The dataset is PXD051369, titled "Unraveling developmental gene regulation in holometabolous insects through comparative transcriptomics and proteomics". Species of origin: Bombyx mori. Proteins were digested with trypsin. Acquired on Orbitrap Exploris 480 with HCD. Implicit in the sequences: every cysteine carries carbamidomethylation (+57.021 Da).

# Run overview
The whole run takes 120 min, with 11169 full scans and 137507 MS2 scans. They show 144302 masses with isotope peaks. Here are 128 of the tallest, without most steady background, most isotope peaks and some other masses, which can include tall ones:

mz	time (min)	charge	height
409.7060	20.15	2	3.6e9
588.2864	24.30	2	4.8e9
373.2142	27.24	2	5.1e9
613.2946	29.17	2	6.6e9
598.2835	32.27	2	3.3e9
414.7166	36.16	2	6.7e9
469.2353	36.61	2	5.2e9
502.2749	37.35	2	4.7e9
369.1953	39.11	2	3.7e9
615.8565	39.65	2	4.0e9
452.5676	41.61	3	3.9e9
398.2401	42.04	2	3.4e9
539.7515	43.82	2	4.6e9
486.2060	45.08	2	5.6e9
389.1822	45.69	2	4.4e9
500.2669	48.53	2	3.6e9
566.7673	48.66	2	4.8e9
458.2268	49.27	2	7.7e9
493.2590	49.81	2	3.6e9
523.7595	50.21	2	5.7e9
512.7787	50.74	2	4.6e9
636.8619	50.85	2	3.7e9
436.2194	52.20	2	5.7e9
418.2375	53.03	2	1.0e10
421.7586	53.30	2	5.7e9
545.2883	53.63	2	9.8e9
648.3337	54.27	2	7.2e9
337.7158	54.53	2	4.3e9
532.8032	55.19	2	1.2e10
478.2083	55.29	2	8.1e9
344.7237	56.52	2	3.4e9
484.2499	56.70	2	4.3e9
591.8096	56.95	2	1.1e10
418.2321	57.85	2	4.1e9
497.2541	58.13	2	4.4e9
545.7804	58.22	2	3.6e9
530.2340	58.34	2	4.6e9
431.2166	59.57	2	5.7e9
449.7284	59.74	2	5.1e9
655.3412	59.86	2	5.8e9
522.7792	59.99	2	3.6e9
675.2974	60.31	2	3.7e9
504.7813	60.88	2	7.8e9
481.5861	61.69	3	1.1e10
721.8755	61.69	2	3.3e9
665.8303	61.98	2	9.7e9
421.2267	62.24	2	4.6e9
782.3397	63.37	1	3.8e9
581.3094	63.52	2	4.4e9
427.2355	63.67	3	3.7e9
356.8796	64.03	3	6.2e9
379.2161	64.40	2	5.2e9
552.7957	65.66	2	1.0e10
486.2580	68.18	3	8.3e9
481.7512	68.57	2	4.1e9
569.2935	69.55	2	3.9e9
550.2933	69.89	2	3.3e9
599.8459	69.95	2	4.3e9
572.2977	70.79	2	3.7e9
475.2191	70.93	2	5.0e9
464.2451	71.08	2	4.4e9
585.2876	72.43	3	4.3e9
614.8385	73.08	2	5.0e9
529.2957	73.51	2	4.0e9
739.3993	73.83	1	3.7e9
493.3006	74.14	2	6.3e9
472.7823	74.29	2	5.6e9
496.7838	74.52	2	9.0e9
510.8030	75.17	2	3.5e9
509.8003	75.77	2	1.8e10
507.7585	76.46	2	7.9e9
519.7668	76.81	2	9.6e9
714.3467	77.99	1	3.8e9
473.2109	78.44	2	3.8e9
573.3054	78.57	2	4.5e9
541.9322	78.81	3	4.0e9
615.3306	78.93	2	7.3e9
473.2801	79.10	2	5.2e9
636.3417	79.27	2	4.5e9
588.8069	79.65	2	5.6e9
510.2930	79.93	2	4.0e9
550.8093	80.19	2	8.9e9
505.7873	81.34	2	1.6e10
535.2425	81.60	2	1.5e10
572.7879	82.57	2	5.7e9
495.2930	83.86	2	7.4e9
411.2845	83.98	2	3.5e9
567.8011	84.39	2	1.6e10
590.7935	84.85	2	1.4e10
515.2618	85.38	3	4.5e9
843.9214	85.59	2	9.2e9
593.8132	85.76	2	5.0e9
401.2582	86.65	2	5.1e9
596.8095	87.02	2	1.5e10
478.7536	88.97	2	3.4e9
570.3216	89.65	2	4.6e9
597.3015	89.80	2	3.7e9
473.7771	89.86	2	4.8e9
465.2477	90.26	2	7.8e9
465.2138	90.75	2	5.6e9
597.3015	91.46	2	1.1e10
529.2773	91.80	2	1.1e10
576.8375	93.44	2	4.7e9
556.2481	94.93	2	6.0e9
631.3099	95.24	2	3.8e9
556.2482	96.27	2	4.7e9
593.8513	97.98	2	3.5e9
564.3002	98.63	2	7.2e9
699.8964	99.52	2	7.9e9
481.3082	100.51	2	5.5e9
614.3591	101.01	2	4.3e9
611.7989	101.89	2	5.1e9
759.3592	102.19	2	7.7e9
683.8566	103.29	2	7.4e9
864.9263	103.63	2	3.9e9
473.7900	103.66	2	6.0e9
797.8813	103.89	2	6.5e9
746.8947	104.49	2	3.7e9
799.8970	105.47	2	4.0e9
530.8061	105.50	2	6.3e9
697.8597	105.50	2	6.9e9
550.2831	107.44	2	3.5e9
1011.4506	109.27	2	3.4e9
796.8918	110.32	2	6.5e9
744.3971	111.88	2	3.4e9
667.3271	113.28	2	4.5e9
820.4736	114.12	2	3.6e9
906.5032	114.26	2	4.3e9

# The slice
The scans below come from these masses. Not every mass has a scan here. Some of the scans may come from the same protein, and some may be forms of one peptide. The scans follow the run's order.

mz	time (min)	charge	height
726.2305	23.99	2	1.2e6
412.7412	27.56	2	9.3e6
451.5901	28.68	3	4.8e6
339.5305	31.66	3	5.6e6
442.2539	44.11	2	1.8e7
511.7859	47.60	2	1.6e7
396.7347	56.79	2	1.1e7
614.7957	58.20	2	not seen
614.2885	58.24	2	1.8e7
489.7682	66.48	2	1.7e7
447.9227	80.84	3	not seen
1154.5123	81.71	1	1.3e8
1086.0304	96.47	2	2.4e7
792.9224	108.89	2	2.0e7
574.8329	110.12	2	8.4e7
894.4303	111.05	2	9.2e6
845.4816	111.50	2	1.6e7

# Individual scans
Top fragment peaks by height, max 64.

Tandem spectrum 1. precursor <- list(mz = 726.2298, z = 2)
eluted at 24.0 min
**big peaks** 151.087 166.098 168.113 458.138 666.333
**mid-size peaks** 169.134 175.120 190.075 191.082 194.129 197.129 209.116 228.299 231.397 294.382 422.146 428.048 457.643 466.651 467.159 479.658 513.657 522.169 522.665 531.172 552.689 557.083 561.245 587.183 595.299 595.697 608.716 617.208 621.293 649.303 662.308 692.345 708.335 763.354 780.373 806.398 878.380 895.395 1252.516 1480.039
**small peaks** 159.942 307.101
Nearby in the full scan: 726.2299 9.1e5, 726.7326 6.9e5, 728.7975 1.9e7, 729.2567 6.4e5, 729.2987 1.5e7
Assignments: nothing assigned
Putative peptide: unknown

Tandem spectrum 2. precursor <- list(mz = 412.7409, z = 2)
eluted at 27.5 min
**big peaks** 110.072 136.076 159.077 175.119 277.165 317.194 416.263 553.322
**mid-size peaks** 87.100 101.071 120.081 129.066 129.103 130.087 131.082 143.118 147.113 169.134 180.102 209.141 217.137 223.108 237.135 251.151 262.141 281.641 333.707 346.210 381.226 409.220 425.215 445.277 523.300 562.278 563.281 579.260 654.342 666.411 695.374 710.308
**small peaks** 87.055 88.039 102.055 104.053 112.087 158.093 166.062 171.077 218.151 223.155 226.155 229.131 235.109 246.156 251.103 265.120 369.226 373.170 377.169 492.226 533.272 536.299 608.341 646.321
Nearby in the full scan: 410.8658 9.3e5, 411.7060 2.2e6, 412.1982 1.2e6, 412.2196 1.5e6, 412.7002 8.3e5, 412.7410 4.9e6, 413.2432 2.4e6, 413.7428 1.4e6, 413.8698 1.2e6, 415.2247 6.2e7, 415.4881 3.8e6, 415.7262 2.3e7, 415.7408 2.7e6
Assignments:
ion	m/z
y1 +R	175.119
y2 +A	246.156
y3 +A	317.194
y4 +V	416.263
y5 +H	553.322
y5++	277.165
y6 +L	666.411
y6++	333.707
y7++ +A	369.226
b2 +SA	159.077
b4 +LH	409.220
y1-NH3	158.093
y2-NH3	229.131
y5-NH3	536.299
a2	131.082
a4	381.226
int HV-CO	209.141
int LH-CO	223.155
int HV	237.135
int LH	251.151
immonium H	110.072
immonium R-NH3	112.087
Putative peptide: SALHVAAR, probability 99%
Source protein: Uncharacterized protein (A0A8R2DM57)
Another precursor seems to contribute: GASYVGAAK, 2+, precursor 412.22. Ions: b2 129.066, y1 147.113, y2 218.151, y4 346.210, y5 445.277, y6 608.341, y7 695.374

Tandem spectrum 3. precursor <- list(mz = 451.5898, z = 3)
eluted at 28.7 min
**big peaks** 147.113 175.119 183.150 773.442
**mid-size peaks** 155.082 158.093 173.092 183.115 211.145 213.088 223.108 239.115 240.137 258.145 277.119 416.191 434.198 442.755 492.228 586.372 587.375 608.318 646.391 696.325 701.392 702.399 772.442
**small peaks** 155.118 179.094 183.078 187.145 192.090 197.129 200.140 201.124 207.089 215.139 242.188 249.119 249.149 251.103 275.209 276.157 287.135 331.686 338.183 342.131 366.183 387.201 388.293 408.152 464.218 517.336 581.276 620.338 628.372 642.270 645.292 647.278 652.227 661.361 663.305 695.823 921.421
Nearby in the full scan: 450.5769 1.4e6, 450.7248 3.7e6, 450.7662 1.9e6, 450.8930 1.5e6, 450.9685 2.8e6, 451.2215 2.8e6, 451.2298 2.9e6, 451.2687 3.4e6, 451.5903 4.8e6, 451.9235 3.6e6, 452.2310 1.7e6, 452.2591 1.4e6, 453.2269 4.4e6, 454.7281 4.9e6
Assignments:
ion	m/z
y1 +K	147.113
y2 +K	275.209
y3 +L	388.293
y4 +E	517.336
y10++	620.338
b2 +LT	215.139
b5 +HQQ	608.318
y5-H2O	628.372
b2-H2O	197.129
a2	187.145
Putative peptide: LTHQQVEELKK, probability 90%
Source protein: RNA helicase (A0A8R1WFB8)

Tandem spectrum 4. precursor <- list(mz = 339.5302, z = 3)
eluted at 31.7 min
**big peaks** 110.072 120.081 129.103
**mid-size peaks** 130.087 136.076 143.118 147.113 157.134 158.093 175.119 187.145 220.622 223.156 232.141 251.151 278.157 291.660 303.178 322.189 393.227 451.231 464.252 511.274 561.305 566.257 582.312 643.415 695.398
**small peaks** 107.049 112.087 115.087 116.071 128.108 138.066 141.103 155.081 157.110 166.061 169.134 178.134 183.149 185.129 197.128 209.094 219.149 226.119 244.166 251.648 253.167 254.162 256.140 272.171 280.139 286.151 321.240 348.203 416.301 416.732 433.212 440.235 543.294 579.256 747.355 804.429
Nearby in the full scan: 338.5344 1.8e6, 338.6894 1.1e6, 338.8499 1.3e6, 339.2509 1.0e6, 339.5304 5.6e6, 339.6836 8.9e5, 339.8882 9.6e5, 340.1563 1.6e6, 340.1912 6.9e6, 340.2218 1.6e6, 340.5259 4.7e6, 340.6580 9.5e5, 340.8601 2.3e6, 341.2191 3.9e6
Assignments:
ion	m/z
y1 +R	175.119
y2 +G	232.141
y3 +A	303.178
y4 +H	440.235
y4++	220.622
y5 +A	511.274
y5++	256.140
y6 +A	582.312
y6++	291.660
y7 +L	695.398
y7++	348.203
y8++ +H	416.732
y8+++	278.157
b2 +AL	185.129
b3 +H	322.189
b8++	393.227
y1-H2O	157.110
y1-NH3	158.093
y3-NH3	286.151
a2	157.134
int LH-CO	223.156
int LH	251.151
int AAH	280.139
immonium H	110.072
immonium R-NH3	112.087
Putative peptide: ALHLAAHAGR, probability 99%
Source protein: Uncharacterized protein (A0A8R2DM57)

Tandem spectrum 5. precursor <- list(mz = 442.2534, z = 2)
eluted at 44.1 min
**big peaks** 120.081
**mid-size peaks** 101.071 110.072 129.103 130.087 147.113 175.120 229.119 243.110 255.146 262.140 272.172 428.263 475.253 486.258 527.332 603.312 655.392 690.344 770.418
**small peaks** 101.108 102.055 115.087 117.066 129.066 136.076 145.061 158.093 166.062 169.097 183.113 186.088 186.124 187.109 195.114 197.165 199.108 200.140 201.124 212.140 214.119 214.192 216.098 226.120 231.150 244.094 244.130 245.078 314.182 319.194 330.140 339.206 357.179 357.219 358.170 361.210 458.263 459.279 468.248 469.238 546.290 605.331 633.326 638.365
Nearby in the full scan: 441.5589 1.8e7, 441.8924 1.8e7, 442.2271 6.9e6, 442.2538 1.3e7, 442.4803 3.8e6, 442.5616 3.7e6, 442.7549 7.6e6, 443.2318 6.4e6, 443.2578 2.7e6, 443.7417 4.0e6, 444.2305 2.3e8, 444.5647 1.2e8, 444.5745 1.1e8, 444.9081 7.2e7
Assignments:
ion	m/z
y1 +R	175.120
y2 +P	272.172
y4 +GV	428.263
y5 +V	527.332
y6 +Q	655.392
y7 +D	770.418
b2 +ID	229.119
b3 +Q	357.179
y1-NH3	158.093
y2-NH3	255.146
y6-NH3	638.365
a2	201.124
immonium Q	101.071
Putative peptide: IDQVGVPR, probability 99%
Source protein: DNA-directed RNA polymerase subunit (A0A8R2C890)
Another precursor seems to contribute: KLDEFSGANVDK, 3+, precursor 441.56. Ions: y1 147.113, y2 262.140, y3 361.210, y4 475.253, b4 486.258, y5 546.290, y6 603.312, b5 633.326, y7 690.344

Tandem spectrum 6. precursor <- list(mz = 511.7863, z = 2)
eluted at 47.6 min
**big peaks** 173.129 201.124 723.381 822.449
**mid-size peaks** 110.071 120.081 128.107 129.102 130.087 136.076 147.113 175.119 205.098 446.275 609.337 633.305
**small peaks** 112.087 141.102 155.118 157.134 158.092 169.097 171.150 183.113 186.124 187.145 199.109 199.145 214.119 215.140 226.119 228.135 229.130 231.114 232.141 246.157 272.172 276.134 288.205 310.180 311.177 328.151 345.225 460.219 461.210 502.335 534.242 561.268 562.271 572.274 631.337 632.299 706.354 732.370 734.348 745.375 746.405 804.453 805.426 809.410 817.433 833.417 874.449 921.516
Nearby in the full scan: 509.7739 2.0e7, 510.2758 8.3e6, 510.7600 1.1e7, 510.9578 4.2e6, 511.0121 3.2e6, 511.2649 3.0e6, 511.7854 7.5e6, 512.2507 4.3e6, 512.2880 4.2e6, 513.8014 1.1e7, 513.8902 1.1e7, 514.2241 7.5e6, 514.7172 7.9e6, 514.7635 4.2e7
Assignments:
ion	m/z
y1 +R	175.119
y2 +A	246.157
y3 +V	345.225
y4 +T	446.275
y5 +Y	609.337
y6 +N	723.381
y7 +V	822.449
y8 +V	921.516
b2 +TV	201.124
y1-NH3	158.092
y2-NH3	229.130
y6-NH3	706.354
y7-NH3	805.426
b2-H2O	183.113
a2	173.129
int VV-CO	171.150
int VN-CO	186.124
int VV	199.145
int VN	214.119
immonium R-NH3	112.087
immonium Y	136.076
Putative peptide: TVVNYTVAR, probability 99%
Source protein: RNA helicase (A0A8R1WFB8)

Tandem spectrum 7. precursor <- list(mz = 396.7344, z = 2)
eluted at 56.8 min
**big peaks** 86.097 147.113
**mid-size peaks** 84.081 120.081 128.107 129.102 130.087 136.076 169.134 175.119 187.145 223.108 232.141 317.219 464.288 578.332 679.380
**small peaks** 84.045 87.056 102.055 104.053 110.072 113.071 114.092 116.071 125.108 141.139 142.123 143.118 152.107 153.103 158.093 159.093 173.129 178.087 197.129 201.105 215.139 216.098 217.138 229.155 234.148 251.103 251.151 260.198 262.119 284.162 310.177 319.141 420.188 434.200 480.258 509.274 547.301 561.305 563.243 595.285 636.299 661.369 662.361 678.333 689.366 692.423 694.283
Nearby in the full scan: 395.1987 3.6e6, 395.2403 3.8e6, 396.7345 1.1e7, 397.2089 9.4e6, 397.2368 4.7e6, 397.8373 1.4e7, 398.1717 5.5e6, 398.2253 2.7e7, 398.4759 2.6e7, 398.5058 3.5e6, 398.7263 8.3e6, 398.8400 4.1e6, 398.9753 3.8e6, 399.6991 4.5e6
Assignments:
ion	m/z
y1 +K	147.113
y2 +L	260.198
y3 +G	317.219
y4 +F	464.288
y5 +N	578.332
y6 +T	679.380
b2 +LT	215.139
y1-H2O	129.102
y1-NH3	130.087
y5-NH3	561.305
y6-H2O	661.369
b2-H2O	197.129
a2	187.145
int TN	216.098
int NF	262.119
int NFG	319.141
int TNFG	420.188
immonium K-NH3	84.081
immonium L/I	86.097
immonium N	87.056
immonium F	120.081
Putative peptide: LTNFGLK, probability 99%
Source protein: CHK kinase-like domain-containing protein (101743675, A0A8R1WIW4)

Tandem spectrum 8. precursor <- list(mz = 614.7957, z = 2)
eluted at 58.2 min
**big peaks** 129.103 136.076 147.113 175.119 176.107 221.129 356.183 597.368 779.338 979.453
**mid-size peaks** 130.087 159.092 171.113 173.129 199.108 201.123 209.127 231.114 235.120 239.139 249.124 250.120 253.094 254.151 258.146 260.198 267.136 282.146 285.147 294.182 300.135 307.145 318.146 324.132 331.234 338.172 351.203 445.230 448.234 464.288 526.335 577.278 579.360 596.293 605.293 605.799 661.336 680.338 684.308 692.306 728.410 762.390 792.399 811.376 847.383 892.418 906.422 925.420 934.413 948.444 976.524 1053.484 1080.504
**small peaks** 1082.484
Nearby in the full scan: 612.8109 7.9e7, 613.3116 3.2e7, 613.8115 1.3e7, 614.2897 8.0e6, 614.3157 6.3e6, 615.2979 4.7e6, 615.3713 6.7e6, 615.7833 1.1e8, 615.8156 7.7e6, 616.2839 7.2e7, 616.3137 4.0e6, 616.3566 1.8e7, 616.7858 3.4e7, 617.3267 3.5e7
Assignments:
ion	m/z
y1 +R	175.119
y3 +CI	448.234
y4 +E	577.278
y5 +D	692.306
y6 +S	779.338
y7 +L	892.418
y8 +S	979.453
y9 +T	1080.504
b2 +FT	249.124
b2-H2O	231.114
b3-H2O	318.146
a2	221.129
Putative peptide: FTSLSDECIR with an M+1 precursor, probability 90%
Source protein: CHK kinase-like domain-containing protein (101743675, A0A8R1WIW4)

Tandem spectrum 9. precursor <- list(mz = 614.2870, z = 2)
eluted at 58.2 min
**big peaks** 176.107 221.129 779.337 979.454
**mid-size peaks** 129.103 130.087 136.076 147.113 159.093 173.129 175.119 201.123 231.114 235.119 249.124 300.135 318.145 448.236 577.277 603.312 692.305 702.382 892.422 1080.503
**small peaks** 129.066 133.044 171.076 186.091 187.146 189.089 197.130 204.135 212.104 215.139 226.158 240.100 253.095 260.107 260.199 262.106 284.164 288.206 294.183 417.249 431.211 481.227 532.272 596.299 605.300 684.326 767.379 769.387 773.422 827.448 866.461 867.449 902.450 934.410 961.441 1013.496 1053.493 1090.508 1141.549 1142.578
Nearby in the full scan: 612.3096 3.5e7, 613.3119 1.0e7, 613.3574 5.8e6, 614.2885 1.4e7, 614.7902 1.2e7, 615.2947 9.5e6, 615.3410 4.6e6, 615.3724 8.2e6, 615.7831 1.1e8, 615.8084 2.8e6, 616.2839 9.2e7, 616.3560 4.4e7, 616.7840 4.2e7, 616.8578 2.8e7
Assignments:
ion	m/z
y1 +R	175.119
y2 +I	288.206
y3 +C	448.236
y4 +E	577.277
y5 +D	692.305
y6 +S	779.337
y7 +L	892.422
y8 +S	979.454
y9 +T	1080.503
b2 +FT	249.124
y3-NH3	431.211
y8-H2O	961.441
y8-H2O++	481.227
b2-H2O	231.114
b3-H2O	318.145
a2	221.129
int TS-H2O	171.076
int SL-CO	173.129
int TS	189.089
int SL	201.123
immonium C(cam)	133.044
Putative peptide: FTSLSDECIR, probability 99%
Source protein: CHK kinase-like domain-containing protein (101743675, A0A8R1WIW4)

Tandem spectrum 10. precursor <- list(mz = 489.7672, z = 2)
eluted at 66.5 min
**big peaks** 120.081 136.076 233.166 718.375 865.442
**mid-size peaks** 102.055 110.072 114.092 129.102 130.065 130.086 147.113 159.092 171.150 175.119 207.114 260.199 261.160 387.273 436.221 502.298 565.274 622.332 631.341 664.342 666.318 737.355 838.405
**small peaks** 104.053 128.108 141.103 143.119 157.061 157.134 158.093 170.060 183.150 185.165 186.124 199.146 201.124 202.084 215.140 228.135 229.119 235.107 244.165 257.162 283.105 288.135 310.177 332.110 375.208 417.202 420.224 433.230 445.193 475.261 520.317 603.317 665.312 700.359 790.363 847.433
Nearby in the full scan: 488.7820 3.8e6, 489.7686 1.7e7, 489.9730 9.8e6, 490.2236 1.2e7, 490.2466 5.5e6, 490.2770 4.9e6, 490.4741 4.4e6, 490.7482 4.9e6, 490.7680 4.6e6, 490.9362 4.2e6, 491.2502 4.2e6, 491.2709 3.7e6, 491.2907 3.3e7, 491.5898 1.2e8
Assignments:
ion	m/z
y1 +R	175.119
y3 +IV	387.273
y4 +D	502.298
y5 +E	631.341
y6 +S	718.375
y7 +F	865.442
y7++	433.230
b2 +IF	261.160
y1-NH3	158.093
y2-NH3	257.162
y6-H2O	700.359
y7-H2O	847.433
a2	233.166
int DI-CO	201.124
int FS-CO	207.114
int DI	229.119
int FS	235.107
int SED	332.110
int SEDI	445.193
immonium E	102.055
immonium F	120.081
Putative peptide: IFSEDIVR, probability 95%
Source protein: DNA-directed RNA polymerase subunit (A0A8R2C890)

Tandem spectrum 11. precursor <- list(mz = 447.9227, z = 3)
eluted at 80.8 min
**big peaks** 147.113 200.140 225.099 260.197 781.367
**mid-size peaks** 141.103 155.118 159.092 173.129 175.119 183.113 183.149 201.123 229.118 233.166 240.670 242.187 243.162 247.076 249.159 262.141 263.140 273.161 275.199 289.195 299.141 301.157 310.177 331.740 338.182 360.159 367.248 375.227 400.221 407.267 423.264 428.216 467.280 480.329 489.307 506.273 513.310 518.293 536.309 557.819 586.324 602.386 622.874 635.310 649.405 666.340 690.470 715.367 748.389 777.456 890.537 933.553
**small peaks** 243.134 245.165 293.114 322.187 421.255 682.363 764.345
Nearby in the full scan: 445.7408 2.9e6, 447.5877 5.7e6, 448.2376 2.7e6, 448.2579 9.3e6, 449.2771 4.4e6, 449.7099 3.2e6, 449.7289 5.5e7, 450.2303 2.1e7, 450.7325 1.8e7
Assignments:
ion	m/z
y1 +K	147.113
y2 +I	260.197
y3 +F	407.267
y4 +E	536.309
y6 +QL	777.456
y7 +I	890.537
y9++ +SH	557.819
y2-H2O	242.187
y4-H2O	518.293
b6-H2O++	338.182
a2	200.140
Putative peptide: NISHIQLEFIK, probability 99%
Source protein: CHK kinase-like domain-containing protein (101743675, A0A8R1WIW4)

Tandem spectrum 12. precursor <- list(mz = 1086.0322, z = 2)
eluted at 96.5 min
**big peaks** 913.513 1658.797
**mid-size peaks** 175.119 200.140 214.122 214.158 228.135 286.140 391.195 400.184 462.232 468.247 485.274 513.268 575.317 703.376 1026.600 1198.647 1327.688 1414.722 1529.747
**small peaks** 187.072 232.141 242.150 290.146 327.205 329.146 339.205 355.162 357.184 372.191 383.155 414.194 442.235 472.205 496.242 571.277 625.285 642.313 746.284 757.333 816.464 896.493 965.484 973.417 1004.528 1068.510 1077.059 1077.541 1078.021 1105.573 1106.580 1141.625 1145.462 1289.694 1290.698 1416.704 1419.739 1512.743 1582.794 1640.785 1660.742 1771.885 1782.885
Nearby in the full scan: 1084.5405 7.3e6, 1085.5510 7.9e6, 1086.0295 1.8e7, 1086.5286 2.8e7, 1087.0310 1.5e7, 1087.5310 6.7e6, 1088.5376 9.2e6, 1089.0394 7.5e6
Assignments:
ion	m/z
y1 +R	175.119
y2 +D	290.146
y3 +T	391.195
y4 +A	462.232
y5 +L	575.317
y6 +Q	703.376
y7 +L	816.464
y8 +P	913.513
y9 +I	1026.600
y10 +D	1141.625
y11 +G	1198.647
y12 +E	1327.688
y13 +S	1414.722
y14 +D	1529.747
y15 +E	1658.797
y16 +I	1771.885
b2 +AD	187.072
b3 +V	286.140
b4 +N	400.184
b5 +I	513.268
b6 +E	642.313
b7 +D	757.333
b9 +SE	973.417
b11 +GD	1145.462
y8-NH3	896.493
y15-H2O	1640.785
b4-NH3	383.155
b5-NH3	496.242
b6-NH3	625.285
a4	372.191
a5	485.274
int NI-CO	200.140
int VN	214.122
int LQ-CO	214.158
int NI	228.135
int LQ	242.150
int VNI	327.205
int DVN	329.146
int PLQ	339.205
int NIED	472.205
Putative peptide: ADVNIEDSEGDIPLQLATDR, probability 99%
Source protein: Uncharacterized protein (A0A8R2DM57)

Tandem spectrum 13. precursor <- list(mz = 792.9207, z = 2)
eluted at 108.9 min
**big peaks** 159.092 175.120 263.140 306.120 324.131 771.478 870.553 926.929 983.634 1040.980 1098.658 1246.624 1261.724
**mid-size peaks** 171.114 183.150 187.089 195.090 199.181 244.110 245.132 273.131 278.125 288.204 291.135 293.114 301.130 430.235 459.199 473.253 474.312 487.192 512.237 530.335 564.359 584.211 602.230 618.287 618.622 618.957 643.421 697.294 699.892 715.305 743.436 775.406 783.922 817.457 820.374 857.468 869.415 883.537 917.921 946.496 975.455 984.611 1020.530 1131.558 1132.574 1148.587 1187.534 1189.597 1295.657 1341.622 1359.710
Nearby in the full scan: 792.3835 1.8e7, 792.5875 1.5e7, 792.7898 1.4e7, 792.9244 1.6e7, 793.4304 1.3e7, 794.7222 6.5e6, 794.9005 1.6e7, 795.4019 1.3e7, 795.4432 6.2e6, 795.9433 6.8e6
Assignments:
ion	m/z
y1 +R	175.120
y4 +LLE	530.335
y5 +L	643.421
y6 +Q	771.478
y7 +V	870.553
y8 +L	983.634
y9 +D	1098.658
y10 +Y	1261.724
y11++ +H	699.892
b3 +EGH	324.131
b4 +Y	487.192
b5 +D	602.230
b6 +L	715.305
b3-H2O	306.120
b5-H2O	584.211
b6-H2O	697.294
a4	459.199
prec-H2O++	783.922
Putative peptide: EGHYDLVQLLLER, probability 99%
Source protein: Uncharacterized protein (A0A8R2DM57)

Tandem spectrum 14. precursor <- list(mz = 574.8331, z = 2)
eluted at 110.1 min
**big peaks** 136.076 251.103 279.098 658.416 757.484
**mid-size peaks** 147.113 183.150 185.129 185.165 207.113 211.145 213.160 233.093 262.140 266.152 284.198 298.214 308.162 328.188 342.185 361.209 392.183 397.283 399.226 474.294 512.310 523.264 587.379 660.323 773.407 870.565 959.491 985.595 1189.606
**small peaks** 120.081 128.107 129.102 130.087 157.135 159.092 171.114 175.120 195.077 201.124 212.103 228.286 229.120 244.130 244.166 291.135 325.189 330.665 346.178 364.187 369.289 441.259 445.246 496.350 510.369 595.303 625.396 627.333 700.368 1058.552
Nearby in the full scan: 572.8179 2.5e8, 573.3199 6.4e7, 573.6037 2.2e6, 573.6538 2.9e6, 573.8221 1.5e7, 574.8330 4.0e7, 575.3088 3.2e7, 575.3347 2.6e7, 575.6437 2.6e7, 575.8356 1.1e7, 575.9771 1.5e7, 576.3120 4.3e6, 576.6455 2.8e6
Assignments:
ion	m/z
y1 +K	147.113
y2 +D	262.140
y3 +V	361.209
y4 +L	474.294
y5 +L	587.379
y6 +A	658.416
y7 +V	757.484
y8 +L	870.565
y9 +D	985.595
b2 +YD	279.098
b3 +L	392.183
y1-H2O	129.102
y1-NH3	130.087
y2-H2O	244.130
a2	251.103
a3	364.187
int AL-CO	157.135
int VA	171.114
int AL	185.129
int LV-CO	185.165
int DL-CO	201.124
int LV	213.160
int DL	229.120
int LVA	284.198
int ALL	298.214
int DLV	328.188
int LVAL	397.283
int DLVA	399.226
immonium Y	136.076
Putative peptide: YDLVALLVDK, probability 99%
Source protein: Uncharacterized protein (A0A8R2DM57)

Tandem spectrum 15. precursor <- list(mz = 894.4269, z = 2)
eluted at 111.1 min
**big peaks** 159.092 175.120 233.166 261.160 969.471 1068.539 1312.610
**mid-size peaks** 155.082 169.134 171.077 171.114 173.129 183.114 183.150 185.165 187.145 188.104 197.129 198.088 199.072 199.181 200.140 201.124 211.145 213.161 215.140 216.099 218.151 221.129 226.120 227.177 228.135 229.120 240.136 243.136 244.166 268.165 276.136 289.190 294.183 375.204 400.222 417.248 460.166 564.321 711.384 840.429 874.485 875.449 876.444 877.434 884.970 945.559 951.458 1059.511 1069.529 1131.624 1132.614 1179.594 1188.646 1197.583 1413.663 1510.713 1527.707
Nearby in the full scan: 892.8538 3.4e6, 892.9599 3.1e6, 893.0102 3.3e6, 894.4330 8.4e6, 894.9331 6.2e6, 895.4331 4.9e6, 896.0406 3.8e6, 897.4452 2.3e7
Assignments:
ion	m/z
y2 +AK	218.151
y3 +A	289.190
y4 +Q	417.248
y5 +F	564.321
y6 +F	711.384
y7 +E	840.429
y8 +E	969.471
y9 +V	1068.539
y10 +E	1197.583
y11 +D	1312.610
y12 +T	1413.663
y13 +N	1527.707
b2 +FL	261.160
b3 +N	375.204
y2-H2O	200.140
y2-NH3	201.124
y4-NH3	400.222
y8-H2O	951.458
a2	233.166
int NT-CO	188.104
int NT-H2O	198.088
int NT	216.099
int LN	228.135
int EV	229.120
int FQ	276.136
int NTDE	460.166
Putative peptide: FLNTDEVEEFFQAAK, probability 99%
Source protein: Uncharacterized protein (A0A8R2DM57)

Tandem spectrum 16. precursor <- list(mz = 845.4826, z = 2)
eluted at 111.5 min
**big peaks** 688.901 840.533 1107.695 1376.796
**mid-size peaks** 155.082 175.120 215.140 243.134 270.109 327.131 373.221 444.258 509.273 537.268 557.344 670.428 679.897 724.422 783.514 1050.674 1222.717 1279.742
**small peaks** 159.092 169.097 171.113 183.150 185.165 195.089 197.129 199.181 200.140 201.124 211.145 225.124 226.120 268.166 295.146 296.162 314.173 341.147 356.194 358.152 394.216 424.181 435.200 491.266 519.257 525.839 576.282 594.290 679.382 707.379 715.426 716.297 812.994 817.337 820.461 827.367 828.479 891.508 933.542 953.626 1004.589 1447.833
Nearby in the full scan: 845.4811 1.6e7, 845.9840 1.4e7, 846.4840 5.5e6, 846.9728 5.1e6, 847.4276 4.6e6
Assignments:
ion	m/z
y1 +R	175.120
y3 +PT	373.221
y4 +A	444.258
y5 +L	557.344
y6 +I	670.428
y7 +L	783.514
y8 +G	840.533
y9 +I	953.626
y10 +P	1050.674
y10++	525.839
y11 +G	1107.695
y12 +D	1222.717
y13 +G	1279.742
y14 +P	1376.796
y14++	688.901
y15 +A	1447.833
y15++	724.422
b2 +EL	243.134
b3 +A	314.173
y3-NH3	356.194
y14-H2O++	679.897
b2-H2O	225.124
b3-H2O	296.162
a2	215.140
int PG	155.082
int AP	169.097
int IG	171.113
int PI-CO	183.150
int PI	211.145
int APG	226.120
int GPI	268.166
int PGD	270.109
int PGDG	327.131
int APGD	341.147
int PGDGPI	537.268
Putative peptide: ELAPGDGPIGLILAPTR, probability 99%
Source protein: RNA helicase (A0A8R1WFB8)

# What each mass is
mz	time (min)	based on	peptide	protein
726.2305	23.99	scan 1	not assigned	-
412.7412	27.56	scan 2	SALHVAAR	Uncharacterized protein (A0A8R2DM57)
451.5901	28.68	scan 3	LTHQQVEELKK	RNA helicase (A0A8R1WFB8)
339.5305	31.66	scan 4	ALHLAAHAGR	Uncharacterized protein (A0A8R2DM57)
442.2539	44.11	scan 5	IDQVGVPR	DNA-directed RNA polymerase subunit (A0A8R2C890)
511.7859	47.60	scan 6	TVVNYTVAR	RNA helicase (A0A8R1WFB8)
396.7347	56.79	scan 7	LTNFGLK	CHK kinase-like domain-containing protein (A0A8R1WIW4)
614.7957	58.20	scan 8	FTSLSDECIR with an M+1 precursor	CHK kinase-like domain-containing protein (A0A8R1WIW4)
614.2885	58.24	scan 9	FTSLSDECIR	CHK kinase-like domain-containing protein (A0A8R1WIW4)
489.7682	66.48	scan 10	IFSEDIVR	DNA-directed RNA polymerase subunit (A0A8R2C890)
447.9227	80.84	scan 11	NISHIQLEFIK	CHK kinase-like domain-containing protein (A0A8R1WIW4)
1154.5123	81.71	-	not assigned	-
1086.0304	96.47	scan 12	ADVNIEDSEGDIPLQLATDR	Uncharacterized protein (A0A8R2DM57)
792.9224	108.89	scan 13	EGHYDLVQLLLER	Uncharacterized protein (A0A8R2DM57)
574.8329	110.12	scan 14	YDLVALLVDK	Uncharacterized protein (A0A8R2DM57)
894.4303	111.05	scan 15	FLNTDEVEEFFQAAK	Uncharacterized protein (A0A8R2DM57)
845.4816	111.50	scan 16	ELAPGDGPIGLILAPTR	RNA helicase (A0A8R1WFB8)

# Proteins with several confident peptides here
- Scans 2, 4, 12, 13, 14 and 15: 6 peptides of Uncharacterized protein (A0A8R2DM57). These scans cover residues 51-70, 73-92, 115-129 and 157-177 of its 237 residues.
- Scans 3, 6 and 16: 3 peptides of RNA helicase (A0A8R1WFB8). These scans cover residues 232-242, 325-341 and 575-583 of its 746 residues.
- Scans 5 and 10: 2 peptides of DNA-directed RNA polymerase subunit (A0A8R2C890). These scans cover residues 365-372 and 923-930 of its 1896 residues.
- Scans 7, 8, 9 and 11: 3 peptides of CHK kinase-like domain-containing protein (101743675, A0A8R1WIW4). These scans cover residues 12-22, 148-157 and 320-326 of its 414 residues.